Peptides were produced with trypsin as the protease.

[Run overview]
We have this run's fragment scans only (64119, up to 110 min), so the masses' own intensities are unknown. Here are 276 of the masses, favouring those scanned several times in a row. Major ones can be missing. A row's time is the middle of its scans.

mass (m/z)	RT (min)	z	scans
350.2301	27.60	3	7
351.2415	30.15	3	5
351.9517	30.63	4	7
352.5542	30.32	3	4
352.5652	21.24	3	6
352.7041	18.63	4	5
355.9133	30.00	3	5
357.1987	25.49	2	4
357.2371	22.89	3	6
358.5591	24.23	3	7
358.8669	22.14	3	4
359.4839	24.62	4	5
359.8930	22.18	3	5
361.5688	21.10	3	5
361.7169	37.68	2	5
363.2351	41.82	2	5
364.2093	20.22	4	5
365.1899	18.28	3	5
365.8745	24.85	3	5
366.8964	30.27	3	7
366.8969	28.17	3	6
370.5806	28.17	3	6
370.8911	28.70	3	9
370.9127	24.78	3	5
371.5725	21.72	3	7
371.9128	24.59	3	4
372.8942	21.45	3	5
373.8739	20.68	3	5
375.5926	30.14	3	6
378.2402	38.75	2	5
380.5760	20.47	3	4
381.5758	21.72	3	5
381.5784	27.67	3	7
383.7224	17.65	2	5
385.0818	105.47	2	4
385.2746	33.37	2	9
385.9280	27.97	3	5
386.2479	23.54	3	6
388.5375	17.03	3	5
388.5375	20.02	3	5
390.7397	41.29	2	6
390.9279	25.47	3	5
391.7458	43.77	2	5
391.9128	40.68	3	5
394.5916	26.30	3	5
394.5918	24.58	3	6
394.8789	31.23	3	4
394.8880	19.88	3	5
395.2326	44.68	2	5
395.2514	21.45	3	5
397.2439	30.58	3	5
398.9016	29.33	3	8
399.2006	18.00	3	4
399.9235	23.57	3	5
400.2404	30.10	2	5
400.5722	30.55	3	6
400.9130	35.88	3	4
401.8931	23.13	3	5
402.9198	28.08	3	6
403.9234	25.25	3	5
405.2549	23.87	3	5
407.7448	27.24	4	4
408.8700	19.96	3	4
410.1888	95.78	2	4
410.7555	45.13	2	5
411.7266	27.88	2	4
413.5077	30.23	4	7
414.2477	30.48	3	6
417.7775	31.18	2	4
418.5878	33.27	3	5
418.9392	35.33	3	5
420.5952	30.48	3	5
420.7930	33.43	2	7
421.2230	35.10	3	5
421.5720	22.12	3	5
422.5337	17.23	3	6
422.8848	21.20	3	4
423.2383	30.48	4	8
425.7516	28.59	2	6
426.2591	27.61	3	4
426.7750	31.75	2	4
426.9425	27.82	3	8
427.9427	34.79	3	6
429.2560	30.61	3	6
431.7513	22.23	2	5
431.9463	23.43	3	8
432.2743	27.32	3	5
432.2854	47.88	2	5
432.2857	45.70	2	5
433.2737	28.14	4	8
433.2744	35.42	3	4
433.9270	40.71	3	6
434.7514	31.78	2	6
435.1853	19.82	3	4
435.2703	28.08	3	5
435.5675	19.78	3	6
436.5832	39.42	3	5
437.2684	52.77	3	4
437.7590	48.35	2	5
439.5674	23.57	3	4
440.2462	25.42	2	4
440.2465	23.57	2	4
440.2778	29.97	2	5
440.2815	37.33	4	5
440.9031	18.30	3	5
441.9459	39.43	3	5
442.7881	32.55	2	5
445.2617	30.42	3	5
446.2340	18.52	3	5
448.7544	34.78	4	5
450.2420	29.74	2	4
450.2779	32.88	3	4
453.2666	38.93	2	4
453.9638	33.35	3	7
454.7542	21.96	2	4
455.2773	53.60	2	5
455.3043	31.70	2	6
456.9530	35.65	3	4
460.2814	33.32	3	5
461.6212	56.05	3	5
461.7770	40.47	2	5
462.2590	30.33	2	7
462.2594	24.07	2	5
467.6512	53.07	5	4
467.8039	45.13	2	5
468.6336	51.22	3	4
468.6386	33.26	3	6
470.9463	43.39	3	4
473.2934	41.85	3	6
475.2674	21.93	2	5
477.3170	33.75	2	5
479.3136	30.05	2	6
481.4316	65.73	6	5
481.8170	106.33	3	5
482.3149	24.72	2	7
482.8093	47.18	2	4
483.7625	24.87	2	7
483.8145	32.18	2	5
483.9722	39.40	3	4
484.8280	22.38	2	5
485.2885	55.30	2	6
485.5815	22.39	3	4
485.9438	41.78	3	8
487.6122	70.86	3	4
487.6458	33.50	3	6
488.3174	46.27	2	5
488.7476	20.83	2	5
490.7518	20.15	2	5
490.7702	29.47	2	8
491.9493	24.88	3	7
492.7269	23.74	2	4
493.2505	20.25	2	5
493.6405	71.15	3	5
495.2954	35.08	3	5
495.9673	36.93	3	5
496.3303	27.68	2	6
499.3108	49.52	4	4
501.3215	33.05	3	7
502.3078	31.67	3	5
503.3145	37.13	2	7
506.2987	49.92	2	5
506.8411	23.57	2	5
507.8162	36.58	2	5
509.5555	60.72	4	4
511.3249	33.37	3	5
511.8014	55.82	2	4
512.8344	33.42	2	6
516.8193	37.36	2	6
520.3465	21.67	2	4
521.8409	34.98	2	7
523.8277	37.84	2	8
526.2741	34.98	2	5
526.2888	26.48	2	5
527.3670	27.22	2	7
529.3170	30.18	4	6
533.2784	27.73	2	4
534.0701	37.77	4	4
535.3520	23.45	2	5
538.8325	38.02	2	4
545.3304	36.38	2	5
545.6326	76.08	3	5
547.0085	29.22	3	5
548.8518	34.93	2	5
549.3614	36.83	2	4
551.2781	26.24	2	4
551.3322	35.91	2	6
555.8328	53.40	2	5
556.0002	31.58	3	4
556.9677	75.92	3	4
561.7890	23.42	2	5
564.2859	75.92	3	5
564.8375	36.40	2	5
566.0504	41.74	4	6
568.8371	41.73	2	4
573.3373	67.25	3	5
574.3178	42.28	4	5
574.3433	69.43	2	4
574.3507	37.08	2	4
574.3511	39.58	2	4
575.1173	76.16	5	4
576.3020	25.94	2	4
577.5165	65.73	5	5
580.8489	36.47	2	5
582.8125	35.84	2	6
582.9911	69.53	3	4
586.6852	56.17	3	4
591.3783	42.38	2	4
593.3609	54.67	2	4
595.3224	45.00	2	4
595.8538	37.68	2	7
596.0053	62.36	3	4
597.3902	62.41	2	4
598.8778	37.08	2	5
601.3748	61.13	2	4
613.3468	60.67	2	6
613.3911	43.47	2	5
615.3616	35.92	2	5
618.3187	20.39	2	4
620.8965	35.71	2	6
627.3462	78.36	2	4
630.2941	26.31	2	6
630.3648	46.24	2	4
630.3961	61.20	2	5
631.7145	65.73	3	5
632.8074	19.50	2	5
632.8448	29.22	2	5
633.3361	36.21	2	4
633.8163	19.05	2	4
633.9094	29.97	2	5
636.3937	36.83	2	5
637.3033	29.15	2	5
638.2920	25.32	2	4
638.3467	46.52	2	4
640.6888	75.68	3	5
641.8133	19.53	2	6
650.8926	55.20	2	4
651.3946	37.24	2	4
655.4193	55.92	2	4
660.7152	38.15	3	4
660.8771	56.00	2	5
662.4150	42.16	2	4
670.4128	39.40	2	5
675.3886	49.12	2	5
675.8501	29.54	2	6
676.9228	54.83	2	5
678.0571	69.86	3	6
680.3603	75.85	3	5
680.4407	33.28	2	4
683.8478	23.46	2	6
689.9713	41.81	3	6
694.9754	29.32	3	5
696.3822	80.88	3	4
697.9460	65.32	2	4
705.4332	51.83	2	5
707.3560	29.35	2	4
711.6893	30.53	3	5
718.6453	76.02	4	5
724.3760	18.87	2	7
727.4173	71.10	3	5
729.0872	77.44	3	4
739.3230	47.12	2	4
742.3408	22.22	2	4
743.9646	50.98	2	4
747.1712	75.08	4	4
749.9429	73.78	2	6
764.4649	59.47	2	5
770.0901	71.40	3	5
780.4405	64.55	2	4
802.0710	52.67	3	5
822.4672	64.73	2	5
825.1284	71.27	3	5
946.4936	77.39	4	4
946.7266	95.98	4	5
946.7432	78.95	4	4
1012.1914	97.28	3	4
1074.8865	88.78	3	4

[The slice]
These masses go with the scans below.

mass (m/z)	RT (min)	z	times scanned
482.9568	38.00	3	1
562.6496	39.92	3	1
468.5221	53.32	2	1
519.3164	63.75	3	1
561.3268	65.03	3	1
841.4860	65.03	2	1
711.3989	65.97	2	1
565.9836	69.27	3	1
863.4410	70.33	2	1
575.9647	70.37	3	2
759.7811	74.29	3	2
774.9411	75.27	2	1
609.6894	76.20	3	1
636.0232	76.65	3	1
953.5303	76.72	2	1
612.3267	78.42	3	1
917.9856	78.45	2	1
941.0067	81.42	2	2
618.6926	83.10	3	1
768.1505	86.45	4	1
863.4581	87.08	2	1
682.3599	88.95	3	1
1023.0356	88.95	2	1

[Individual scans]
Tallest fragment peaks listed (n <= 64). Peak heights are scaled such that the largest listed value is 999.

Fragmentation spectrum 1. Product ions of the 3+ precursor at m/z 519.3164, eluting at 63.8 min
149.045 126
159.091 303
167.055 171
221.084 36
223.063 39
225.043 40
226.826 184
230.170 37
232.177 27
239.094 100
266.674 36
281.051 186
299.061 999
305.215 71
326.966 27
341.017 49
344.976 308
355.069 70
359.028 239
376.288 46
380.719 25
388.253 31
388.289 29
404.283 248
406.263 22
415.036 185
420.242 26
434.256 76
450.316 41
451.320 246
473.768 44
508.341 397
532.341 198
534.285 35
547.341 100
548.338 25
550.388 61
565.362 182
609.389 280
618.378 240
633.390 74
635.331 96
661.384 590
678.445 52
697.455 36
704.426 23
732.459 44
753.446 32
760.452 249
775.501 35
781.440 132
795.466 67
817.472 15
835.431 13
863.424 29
Peak annotations:
451.320 → y1
618.378 → b3
565.362 → y2
781.440 → b4
547.341 → b2
434.256 → b1
305.215 → cleaved tag
678.445 → y3
775.501 → y4
753.446 → a4
388.253 → y4^2
548.338 → y2-NH3
406.263 → a1
Best candidate: (+304.21)-Q(+0.98)LAYPINK(+304.21)
Reliability: very high, 99%

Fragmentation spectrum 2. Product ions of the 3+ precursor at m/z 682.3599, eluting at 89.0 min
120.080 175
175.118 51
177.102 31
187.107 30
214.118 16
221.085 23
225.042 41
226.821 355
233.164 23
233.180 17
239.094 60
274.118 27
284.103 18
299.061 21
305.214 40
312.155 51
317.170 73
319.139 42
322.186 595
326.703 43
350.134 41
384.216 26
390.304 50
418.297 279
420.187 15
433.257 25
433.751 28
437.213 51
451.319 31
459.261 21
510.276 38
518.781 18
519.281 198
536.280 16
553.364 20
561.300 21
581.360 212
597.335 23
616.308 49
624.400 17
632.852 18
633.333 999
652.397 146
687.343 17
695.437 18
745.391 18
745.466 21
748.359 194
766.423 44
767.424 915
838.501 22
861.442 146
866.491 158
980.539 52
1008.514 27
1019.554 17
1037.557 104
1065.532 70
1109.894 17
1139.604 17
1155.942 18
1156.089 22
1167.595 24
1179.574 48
Peak annotations:
633.333 → y5
767.424 → b4
322.186 → y2
418.297 → b1
581.360 → b2
748.359 → y6
120.080 → imm F
866.491 → b5
652.397 → b3
861.442 → y7
1037.557 → b7
317.170 → y5^2
1065.532 → y9
980.539 → b6
437.213 → y3
175.118 → y1
312.155 → int. DPV
390.304 → a1
616.308 → y5-NH3
1179.574 → y10
319.139 → int. NGF
350.134 → int. YAD
305.214 → cleaved tag
1008.514 → y8
1167.595 → b8-NH3
838.501 → a5
553.364 → a2
624.400 → a3
1019.554 → b7-H2O
536.280 → y4
214.118 → int. VN
420.187 → y3-NH3
Best candidate: (+304.21)-IYADVNGFLDPVDFR
Reliability: very high, 99%

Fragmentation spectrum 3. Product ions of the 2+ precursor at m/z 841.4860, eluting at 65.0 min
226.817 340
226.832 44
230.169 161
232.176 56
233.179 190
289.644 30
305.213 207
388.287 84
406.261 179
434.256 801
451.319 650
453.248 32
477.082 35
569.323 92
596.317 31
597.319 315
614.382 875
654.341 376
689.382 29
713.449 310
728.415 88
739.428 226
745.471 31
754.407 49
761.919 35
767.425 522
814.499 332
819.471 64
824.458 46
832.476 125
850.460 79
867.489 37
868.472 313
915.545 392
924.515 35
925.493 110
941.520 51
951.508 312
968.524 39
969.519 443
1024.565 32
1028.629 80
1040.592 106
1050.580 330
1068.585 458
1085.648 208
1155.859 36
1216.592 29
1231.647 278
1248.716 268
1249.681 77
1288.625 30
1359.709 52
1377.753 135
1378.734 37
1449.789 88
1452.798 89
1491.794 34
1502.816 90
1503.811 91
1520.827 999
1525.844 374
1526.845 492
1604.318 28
Peak annotations:
614.382 → y2
434.256 → b1
451.319 → y1
767.425 → b4
1068.585 → b7
969.519 → b6
915.545 → y5
654.341 → b3
814.499 → y4
1050.580 → b7-H2O
597.319 → b2
868.472 → b5
951.508 → b6-H2O
713.449 → y3
1231.647 → b8
1248.716 → y8
739.428 → a4
1085.648 → y7
305.213 → cleaved tag
406.261 → a1
832.476 → precursor-H2O^2
1040.592 → a7
569.323 → a2
1028.629 → y6
850.460 → b5-H2O
941.520 → a6
Best candidate: (+304.21)-EYGLTTVYK(+304.21)
Reliability: very high, 99%

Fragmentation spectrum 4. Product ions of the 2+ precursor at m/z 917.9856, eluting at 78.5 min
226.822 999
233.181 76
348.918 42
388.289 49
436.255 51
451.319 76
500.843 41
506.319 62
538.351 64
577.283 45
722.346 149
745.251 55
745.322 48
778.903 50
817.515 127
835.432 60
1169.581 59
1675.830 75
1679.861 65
Peak annotations:
722.346 → b4
451.319 → y1
538.351 → y2
835.432 → b5
436.255 → b1
Best candidate: (+304.21)-MNGDIWFESK(+304.21)
Reliability: very high, 99%

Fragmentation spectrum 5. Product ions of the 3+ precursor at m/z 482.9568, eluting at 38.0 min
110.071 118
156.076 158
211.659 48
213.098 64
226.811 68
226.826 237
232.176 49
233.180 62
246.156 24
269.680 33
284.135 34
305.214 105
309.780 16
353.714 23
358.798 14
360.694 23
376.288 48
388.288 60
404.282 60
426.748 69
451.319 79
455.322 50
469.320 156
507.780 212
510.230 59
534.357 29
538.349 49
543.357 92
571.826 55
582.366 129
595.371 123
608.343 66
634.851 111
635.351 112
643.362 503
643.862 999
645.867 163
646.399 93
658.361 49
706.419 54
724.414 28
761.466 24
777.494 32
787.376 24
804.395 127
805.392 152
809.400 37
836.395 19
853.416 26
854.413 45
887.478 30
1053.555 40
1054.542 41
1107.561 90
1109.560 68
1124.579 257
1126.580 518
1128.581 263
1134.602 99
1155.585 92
Peak annotations:
595.371 → y3
305.214 → cleaved tag
543.357 → b2-NH3
451.319 → y1
426.748 → b4^2
404.282 → b1
706.419 → b3-NH3
538.349 → y2
376.288 → a1
269.680 → y2^2
887.478 → y5
724.414 → y4
353.714 → b3-NH3^2
Best candidate: (+304.21)-VRYEGSK(+304.21)
Reliability: high, 90%

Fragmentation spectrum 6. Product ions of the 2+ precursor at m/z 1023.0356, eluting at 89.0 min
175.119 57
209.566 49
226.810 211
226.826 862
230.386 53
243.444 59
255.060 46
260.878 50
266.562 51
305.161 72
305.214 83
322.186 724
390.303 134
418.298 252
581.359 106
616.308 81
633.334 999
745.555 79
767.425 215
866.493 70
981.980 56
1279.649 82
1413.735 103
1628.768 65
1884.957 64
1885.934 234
Same neutral mass as scan 2, in a different charge state and at about the same time. The peaks in common include scan 2's b1, b2, b4, b5, y1, y2 and y5.
Peak annotations:
633.334 → y5
322.186 → y2
418.298 → b1
767.425 → b4
390.303 → a1
581.359 → b2
305.214 → cleaved tag
616.308 → y5-NH3
305.161 → y2-NH3
866.493 → b5
175.119 → y1
Best candidate: (+304.21)-IYADVNGFLDPVDFR
Reliability: very high, 99%

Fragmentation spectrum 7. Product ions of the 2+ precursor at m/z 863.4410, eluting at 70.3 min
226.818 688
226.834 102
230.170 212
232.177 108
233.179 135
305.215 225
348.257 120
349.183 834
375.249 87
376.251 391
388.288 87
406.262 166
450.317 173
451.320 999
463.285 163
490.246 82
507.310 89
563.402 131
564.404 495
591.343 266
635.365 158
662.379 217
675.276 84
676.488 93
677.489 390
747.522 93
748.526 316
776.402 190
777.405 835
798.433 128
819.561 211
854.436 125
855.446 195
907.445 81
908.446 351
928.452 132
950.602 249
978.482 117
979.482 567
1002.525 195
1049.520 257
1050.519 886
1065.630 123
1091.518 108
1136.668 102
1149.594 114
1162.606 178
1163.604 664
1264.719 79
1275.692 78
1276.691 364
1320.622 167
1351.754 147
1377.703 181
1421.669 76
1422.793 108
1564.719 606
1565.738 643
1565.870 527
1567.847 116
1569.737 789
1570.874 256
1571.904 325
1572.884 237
Peak annotations:
349.183 → y3
305.215 → cleaved tag
1002.525 → b6
855.446 → b5
1377.703 → b9
1320.622 → y11
406.262 → b1
635.365 → b3
928.452 → y8
798.433 → b4
854.436 → precursor-H2O^2
1149.594 → b7
1091.518 → y9
507.310 → b2
Best candidate: (+304.21)-TTQYGFFIDSSR
Reliability: high, 90%
Likely co-fragmented peptide: (+304.21)-ASQADMAALIK(+304.21), 2+, precursor 864.00. Ions: y1 451.320, b2 463.285, y2 564.404, b3 591.343, b4 662.379, y3 677.489, y4 748.526, b5 777.405, y5 819.561, b6 908.446, y6 950.602, b7 979.482, b8 1050.519, y7 1065.630, y8 1136.668, b9 1163.604, y9 1264.719, b10 1276.691, y10 1351.754

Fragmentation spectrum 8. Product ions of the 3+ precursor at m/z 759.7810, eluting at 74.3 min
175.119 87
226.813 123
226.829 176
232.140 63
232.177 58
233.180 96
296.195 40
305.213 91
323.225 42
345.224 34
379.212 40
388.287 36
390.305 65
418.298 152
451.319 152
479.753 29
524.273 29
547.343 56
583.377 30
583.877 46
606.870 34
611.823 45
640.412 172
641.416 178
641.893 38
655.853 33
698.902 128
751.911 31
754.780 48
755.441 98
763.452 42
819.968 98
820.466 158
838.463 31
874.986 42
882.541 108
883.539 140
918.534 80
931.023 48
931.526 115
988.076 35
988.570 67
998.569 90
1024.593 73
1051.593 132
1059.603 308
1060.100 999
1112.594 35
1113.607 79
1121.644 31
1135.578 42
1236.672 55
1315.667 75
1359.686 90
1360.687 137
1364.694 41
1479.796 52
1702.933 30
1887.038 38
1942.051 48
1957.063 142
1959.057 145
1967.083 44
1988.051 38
Peak annotations:
640.412 → y6
418.298 → b1
882.541 → y8
305.213 → cleaved tag
175.119 → y1
390.305 → a1
232.140 → y2
1112.594 → y10
345.224 → y3
583.377 → b5^2
Best candidate: (+304.21)-ILK(+304.21)SDDDLEPVVIGR
Reliability: high, 90%

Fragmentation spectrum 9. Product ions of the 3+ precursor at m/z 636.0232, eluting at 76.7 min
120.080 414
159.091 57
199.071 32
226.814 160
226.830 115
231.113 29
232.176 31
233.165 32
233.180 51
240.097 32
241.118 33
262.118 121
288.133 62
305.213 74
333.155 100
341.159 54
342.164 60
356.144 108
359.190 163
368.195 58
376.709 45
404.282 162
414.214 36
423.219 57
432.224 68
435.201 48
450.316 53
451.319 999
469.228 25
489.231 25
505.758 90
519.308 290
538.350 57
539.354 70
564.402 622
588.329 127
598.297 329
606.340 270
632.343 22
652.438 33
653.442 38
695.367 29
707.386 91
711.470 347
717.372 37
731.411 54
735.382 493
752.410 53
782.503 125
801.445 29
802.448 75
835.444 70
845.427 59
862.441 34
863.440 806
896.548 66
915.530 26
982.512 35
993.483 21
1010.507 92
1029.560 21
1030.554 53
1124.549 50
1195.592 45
Peak annotations:
451.319 → y1
863.440 → b5
564.402 → y2
735.382 → b4
120.080 → imm F
711.470 → y3
519.308 → b2
606.340 → b3
404.282 → b1
588.329 → b3-H2O
782.503 → y4
262.118 → int. FN
333.155 → int. FNA
1010.507 → b6
707.386 → a4
305.213 → cleaved tag
835.444 → a5
896.548 → y5
845.427 → b5-H2O
1124.549 → b7
1195.592 → b8
717.372 → b4-H2O
982.512 → a6
993.483 → b6-NH3
Best candidate: (+304.21)-VDSEQFNAFIK(+304.21)
Reliability: very high, 99%

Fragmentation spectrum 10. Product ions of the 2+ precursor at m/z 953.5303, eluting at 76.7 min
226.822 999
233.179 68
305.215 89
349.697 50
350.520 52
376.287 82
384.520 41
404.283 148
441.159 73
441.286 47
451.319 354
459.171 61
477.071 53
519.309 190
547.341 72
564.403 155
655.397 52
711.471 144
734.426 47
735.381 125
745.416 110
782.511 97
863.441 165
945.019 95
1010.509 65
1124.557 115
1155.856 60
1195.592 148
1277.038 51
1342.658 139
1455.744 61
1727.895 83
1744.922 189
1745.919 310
The same neutral mass as scan 9, in a different charge state and at about the same time. The peaks in common include that scan's b5, b6, b7, b8, y1, y2, y3 and y4.
Peak annotations:
451.319 → y1
519.309 → b2
863.441 → b5
564.403 → y2
404.283 → b1
1195.592 → b8
711.471 → y3
1342.658 → b9
735.381 → b4
1124.557 → b7
782.511 → y4
945.019 → precursor-NH3^2
305.215 → cleaved tag
376.287 → a1
1010.509 → b6
1455.744 → b10
Best candidate: (+304.21)-VDSEQFNAFIK(+304.21)
Reliability: very high, 99%

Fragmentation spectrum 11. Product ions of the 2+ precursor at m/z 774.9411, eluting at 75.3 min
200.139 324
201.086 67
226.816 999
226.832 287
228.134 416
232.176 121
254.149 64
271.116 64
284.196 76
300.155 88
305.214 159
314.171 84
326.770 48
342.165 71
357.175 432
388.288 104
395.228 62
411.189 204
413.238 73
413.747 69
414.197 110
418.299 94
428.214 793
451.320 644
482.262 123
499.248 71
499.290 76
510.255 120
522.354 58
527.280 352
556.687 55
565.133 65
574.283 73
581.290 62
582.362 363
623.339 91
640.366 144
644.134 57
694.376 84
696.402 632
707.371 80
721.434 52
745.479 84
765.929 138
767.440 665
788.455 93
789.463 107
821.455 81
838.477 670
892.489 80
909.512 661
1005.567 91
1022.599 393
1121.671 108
Peak annotations:
428.214 → b4
838.477 → y5
767.440 → y4
909.512 → y6
451.320 → y1
696.402 → y3
357.175 → b3
228.134 → b2
1022.599 → y7
582.362 → y2
527.280 → b5
200.139 → a2
411.189 → b4-NH3
305.214 → cleaved tag
640.366 → b6
765.929 → precursor-H2O^2
510.255 → b5-NH3
1121.671 → y8
1005.567 → y7-NH3
623.339 → b6-NH3
300.155 → int. EAV
314.171 → int. IEA
694.376 → b7-NH3
821.455 → y5-NH3
892.489 → y6-NH3
284.196 → int. AVL
499.290 → a5
413.238 → int. IEAV
201.086 → int. EA
Best candidate: NIEAVLAAANMK(+304.21)
Reliability: very high, 99%

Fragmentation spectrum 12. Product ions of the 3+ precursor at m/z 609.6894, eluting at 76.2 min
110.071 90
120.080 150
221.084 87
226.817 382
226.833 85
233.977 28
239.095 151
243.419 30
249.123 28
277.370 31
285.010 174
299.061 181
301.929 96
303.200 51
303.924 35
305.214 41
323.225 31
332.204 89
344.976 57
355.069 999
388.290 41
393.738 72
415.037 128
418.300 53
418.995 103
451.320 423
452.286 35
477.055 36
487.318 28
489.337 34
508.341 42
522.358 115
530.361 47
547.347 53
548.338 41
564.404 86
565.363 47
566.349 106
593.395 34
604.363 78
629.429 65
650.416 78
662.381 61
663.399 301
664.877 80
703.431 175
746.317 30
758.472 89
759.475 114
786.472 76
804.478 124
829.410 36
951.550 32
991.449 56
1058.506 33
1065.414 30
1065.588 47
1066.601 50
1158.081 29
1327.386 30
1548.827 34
Peak annotations:
451.320 → y1
663.399 → y3
703.431 → b4
120.080 → imm F
804.478 → b5
566.349 → y2
332.204 → y3^2
604.363 → b3
786.472 → b5-H2O
547.347 → b2
418.300 → b1
1066.601 → b7 M+1
1065.588 → b7
305.214 → cleaved tag
548.338 → y2-H2O
951.550 → b6
Best candidate: (+304.21)-LEGVTFNVPDK(+304.21)
Reliability: very high, 99%

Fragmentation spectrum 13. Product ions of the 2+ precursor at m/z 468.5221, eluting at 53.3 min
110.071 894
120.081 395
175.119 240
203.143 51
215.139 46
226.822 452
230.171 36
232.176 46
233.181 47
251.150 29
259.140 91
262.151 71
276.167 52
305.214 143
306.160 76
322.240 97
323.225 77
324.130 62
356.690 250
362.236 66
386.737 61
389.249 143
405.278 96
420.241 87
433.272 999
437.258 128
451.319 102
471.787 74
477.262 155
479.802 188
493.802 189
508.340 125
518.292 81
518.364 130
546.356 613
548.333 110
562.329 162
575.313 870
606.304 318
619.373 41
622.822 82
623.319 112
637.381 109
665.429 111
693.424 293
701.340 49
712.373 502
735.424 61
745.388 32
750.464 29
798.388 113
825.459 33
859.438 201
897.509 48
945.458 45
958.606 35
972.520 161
Peak annotations: none
Best candidate: no confident match
Several fragments fit a peptide of similar m/z: (+304.21)-QLFHGELTR, 3+, precursor 468.94. Ions: y1 175.119, y2 276.167, y3 389.249, y4 518.292, b2 546.356, y5 575.313, b3 693.424, y6 712.373, y7 859.438, y8 972.520

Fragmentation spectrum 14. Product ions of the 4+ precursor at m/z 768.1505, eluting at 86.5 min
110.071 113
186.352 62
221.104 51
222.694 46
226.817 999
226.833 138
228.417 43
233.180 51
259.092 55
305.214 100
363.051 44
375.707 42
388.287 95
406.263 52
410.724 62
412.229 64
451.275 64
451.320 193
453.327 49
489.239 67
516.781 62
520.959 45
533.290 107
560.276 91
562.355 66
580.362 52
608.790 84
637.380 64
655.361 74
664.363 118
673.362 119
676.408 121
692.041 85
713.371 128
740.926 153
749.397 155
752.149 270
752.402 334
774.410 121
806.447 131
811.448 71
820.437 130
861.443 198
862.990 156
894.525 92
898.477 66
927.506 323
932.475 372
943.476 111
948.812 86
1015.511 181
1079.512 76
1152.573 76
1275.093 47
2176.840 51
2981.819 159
Peak annotations:
932.475 → y9
752.402 → precursor-CH4SO^4 M+1
927.506 → b11^2
752.149 → precursor-CH4SO^4
861.443 → y8
1015.511 → y10-CH4SO
862.990 → b10^2
749.397 → b4
740.926 → b8^2
806.447 → b9^2
820.437 → b5
713.371 → b13^3
774.410 → y7
676.408 → b7^2
673.362 → y6
664.363 → b12^3
110.071 → imm H
305.214 → cleaved tag
560.276 → y5
608.790 → y11^2
1079.512 → y10
1152.573 → y18-NH3^2
489.239 → y4
562.355 → int. K(+304.21)E
406.263 → b1
Best candidate: (+304.21)-TVEDAVK(+304.21)EMLEHM(+15.99)ASTLAQGER
Reliability: very high, 99%

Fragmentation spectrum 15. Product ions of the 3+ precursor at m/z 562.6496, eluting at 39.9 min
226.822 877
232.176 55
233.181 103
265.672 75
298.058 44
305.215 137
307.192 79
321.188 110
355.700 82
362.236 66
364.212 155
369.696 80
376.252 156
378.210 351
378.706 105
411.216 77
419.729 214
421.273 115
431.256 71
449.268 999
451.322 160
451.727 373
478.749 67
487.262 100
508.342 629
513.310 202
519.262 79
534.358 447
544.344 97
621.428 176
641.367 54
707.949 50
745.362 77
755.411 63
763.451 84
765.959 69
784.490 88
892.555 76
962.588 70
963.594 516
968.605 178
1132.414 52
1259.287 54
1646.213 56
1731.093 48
Peak annotations:
508.342 → y2
451.727 → b5^2
378.210 → b4^2
513.310 → b2
621.428 → y3
451.322 → y1
376.252 → b1
305.215 → cleaved tag
321.188 → b3^2
784.490 → y4
369.696 → b4-NH3^2
755.411 → b4
641.367 → b3
Best candidate: (+304.21)-AHQNM(+15.99)YIGK(+304.21)
Reliability: very high, 99%

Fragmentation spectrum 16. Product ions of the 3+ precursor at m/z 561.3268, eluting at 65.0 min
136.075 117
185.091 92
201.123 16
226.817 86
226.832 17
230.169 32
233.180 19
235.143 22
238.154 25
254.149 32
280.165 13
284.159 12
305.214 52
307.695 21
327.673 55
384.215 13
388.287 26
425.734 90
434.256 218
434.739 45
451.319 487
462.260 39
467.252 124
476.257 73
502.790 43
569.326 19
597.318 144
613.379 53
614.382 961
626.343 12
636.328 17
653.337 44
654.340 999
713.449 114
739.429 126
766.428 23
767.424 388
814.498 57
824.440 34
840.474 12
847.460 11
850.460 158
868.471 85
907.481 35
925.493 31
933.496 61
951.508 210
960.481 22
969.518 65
Same neutral mass as scan 3, in a different charge state and at about the same time. Recurring here: that scan's b3, b4, b5, b6, y1, y2, y3 and y4.
Peak annotations:
654.340 → b3
614.382 → y2
451.319 → y1
767.424 → b4
434.256 → b1
951.508 → b6-H2O
850.460 → b5-H2O
597.318 → b2
739.429 → a4
136.075 → imm Y
713.449 → y3
868.471 → b5
969.518 → b6
814.498 → y4
305.214 → cleaved tag
307.695 → y2^2
569.326 → a2
636.328 → b3-H2O
201.123 → int. TV
840.474 → a5
626.343 → a3
Best candidate: (+304.21)-EYGLTTVYK(+304.21)
Reliability: very high, 99%

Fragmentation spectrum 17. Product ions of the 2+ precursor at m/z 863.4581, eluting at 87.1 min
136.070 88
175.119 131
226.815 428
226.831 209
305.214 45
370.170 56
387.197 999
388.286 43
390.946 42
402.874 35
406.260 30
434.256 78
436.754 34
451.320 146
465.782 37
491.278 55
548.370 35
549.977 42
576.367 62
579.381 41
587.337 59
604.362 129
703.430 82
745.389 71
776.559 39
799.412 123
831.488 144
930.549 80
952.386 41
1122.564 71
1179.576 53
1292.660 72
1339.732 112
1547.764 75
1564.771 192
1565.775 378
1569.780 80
Peak annotations:
387.197 → y3
831.488 → b5
175.119 → y1
604.362 → b3
703.430 → b4
930.549 → b6
434.256 → b1
1292.660 → y11
1122.564 → y9
576.367 → a3
370.170 → y3-NH3
491.278 → b2
305.214 → cleaved tag
406.260 → a1
Best candidate: (+304.21)-EGIVQVFFDPDR
Reliability: very high, 99%

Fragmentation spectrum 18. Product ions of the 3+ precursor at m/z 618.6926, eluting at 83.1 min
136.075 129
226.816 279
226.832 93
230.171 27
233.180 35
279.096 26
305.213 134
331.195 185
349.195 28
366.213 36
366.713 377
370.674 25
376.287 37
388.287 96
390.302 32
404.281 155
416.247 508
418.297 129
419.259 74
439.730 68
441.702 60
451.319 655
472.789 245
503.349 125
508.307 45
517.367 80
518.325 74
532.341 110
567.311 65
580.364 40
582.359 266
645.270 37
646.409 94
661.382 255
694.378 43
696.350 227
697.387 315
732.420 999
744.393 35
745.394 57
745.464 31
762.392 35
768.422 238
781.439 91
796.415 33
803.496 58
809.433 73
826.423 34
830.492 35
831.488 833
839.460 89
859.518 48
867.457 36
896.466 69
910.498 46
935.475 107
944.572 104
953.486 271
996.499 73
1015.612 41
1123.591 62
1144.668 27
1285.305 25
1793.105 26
Peak annotations:
732.420 → b4
831.488 → b5
451.319 → y1
697.387 → y3
582.359 → y2
661.382 → b3
768.422 → y4
305.213 → cleaved tag
532.341 → b2
944.572 → b6
839.460 → y5
419.259 → b1
803.496 → a5
910.498 → y6
1015.612 → b7
349.195 → y3^2
Best candidate: (+304.21)-NIEAVLAAAN(+0.98)MK(+304.21)
Reliability: very high, 99%

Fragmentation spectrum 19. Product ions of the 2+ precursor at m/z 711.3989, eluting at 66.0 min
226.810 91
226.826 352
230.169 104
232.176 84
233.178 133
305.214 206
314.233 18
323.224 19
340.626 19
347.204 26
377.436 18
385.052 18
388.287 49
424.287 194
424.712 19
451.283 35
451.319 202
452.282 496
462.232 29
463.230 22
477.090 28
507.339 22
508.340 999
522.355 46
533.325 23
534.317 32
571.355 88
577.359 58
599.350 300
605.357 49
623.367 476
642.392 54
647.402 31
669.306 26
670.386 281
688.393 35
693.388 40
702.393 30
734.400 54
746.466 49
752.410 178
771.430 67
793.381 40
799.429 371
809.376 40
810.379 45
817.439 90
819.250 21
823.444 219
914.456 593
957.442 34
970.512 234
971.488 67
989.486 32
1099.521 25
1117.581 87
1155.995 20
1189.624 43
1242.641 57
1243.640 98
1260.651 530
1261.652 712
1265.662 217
Peak annotations:
508.340 → y2
914.456 → b5
452.282 → b1
623.367 → y3
799.429 → b4
599.350 → b2
670.386 → b3
970.512 → y6
823.444 → y5
305.214 → cleaved tag
451.319 → y1
424.287 → a1
752.410 → y4
571.355 → a2
771.430 → a4
642.392 → a3
734.400 → y4-H2O
605.357 → y3-H2O
702.393 → precursor-H2O^2
Best candidate: (+304.21)-FFAEN(+0.98)GK(+304.21)
Reliability: very high, 99%

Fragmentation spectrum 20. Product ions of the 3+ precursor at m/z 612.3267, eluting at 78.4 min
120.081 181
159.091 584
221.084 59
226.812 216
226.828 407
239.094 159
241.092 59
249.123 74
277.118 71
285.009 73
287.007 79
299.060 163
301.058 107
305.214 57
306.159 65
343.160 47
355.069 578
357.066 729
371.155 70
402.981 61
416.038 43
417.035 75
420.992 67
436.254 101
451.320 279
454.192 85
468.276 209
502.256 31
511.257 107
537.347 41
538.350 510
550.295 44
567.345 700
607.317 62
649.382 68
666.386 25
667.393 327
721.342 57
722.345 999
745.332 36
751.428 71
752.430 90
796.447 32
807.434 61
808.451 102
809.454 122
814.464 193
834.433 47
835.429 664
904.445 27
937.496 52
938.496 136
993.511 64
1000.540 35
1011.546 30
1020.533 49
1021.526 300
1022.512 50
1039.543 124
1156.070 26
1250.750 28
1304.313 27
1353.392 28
Same neutral mass as scan 4, in a different charge state and at about the same time. The peaks in common include scan 4's b1, b4, b5, y1 and y2.
Peak annotations:
722.345 → b4
835.429 → b5
159.091 → imm W
538.350 → y2
667.393 → y3
451.320 → y1
814.464 → y4
120.081 → imm F
436.254 → b1
249.123 → int. FE-CO
277.118 → int. FE
649.382 → y3-H2O
607.317 → b3
807.434 → a5
305.214 → cleaved tag
550.295 → b2
1000.540 → y5
796.447 → y4-H2O
Best candidate: (+304.21)-MNGDIWFESK(+304.21)
Reliability: very high, 99%

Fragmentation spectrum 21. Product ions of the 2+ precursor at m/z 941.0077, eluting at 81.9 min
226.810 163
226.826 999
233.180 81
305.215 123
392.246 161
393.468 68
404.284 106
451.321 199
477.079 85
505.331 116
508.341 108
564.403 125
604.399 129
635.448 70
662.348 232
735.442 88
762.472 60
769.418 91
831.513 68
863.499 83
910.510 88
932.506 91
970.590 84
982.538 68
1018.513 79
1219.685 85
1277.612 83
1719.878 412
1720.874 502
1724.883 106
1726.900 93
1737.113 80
Peak annotations:
662.348 → y6
392.246 → b1
604.399 → b3
305.215 → cleaved tag
505.331 → b2
735.442 → b4
863.499 → b5
1277.612 → y11
1018.513 → y9
Best candidate: (+304.21)-SIVMQLQDVAESTR
Reliability: high, 90%

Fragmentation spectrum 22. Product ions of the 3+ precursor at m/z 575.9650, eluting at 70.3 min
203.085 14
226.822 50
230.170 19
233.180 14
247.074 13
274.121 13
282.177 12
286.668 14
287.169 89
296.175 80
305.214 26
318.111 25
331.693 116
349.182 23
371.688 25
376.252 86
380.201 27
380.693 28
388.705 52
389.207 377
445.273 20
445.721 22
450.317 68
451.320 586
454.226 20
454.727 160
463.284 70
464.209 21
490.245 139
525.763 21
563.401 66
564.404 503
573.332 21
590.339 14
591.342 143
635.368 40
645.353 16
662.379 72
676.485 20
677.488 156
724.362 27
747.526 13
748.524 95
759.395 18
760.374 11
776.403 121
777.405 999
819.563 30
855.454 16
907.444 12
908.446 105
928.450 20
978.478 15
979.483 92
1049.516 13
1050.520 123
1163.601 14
Same neutral mass as scan 7, at another charge and at about the same time. Shared peaks include that scan's b3, b5, y3 and y8.
Peak annotations:
635.368 → b3
724.362 → y6
305.214 → cleaved tag
349.182 → y3
464.209 → y4
928.450 → y8
855.454 → b5
Best candidate: (+304.21)-TTQYGFFIDSSR
Reliability: high, 90%

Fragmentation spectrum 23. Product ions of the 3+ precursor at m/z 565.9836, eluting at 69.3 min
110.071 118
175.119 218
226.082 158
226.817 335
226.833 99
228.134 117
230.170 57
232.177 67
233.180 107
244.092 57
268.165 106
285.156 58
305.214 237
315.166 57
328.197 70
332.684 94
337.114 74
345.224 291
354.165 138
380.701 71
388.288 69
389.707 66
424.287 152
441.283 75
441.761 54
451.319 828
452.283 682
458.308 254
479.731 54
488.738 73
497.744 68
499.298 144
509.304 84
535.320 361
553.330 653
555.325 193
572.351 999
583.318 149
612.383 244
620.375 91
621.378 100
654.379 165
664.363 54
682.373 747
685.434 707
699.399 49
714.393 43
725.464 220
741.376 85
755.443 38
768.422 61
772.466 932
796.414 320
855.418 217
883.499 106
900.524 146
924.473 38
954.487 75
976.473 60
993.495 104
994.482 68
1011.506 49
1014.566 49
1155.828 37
Peak annotations:
572.351 → y5
772.466 → y7
682.373 → b3
685.434 → y6
452.283 → b1
553.330 → b2
535.320 → b2-H2O
796.414 → b4
345.224 → y3
458.308 → y4
305.214 → cleaved tag
175.119 → y1
555.325 → y5-NH3
654.379 → a3
226.082 → int. EN-H2O
424.287 → a1
900.524 → y8
228.134 → int. IN
883.499 → y8-NH3
993.495 → b6-H2O
441.283 → y4-NH3
328.197 → y3-NH3
994.482 → b6-NH3
768.422 → a4
285.156 → int. NLG
244.092 → int. EN
315.166 → int. SIN
441.761 → y8-H2O^2
664.363 → b3-H2O
1011.506 → b6
1014.566 → y9
924.473 → b5
755.443 → y7-NH3
Best candidate: (+304.21)-FTENQSINLGLR
Reliability: very high, 99%

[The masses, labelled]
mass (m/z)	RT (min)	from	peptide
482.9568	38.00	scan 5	(+304.21)-VRYEGSK(+304.21)
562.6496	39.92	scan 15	(+304.21)-AHQNM(+15.99)YIGK(+304.21)
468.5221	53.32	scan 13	not assigned
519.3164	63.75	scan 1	(+304.21)-Q(+0.98)LAYPINK(+304.21)
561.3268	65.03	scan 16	(+304.21)-EYGLTTVYK(+304.21)
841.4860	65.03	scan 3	(+304.21)-EYGLTTVYK(+304.21)
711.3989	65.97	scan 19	(+304.21)-FFAEN(+0.98)GK(+304.21)
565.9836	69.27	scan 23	(+304.21)-FTENQSINLGLR
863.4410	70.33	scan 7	(+304.21)-TTQYGFFIDSSR
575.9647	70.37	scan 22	(+304.21)-TTQYGFFIDSSR
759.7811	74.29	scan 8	(+304.21)-ILK(+304.21)SDDDLEPVVIGR
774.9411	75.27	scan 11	NIEAVLAAANMK(+304.21)
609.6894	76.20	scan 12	(+304.21)-LEGVTFNVPDK(+304.21)
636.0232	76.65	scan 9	(+304.21)-VDSEQFNAFIK(+304.21)
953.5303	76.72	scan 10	(+304.21)-VDSEQFNAFIK(+304.21)
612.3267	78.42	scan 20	(+304.21)-MNGDIWFESK(+304.21)
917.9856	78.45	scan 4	(+304.21)-MNGDIWFESK(+304.21)
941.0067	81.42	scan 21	(+304.21)-SIVMQLQDVAESTR
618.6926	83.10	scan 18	(+304.21)-NIEAVLAAAN(+0.98)MK(+304.21)
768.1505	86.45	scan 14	(+304.21)-TVEDAVK(+304.21)EMLEHM(+15.99)ASTLAQGER
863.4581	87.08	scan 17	(+304.21)-EGIVQVFFDPDR
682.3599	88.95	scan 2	(+304.21)-IYADVNGFLDPVDFR
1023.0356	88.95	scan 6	(+304.21)-IYADVNGFLDPVDFR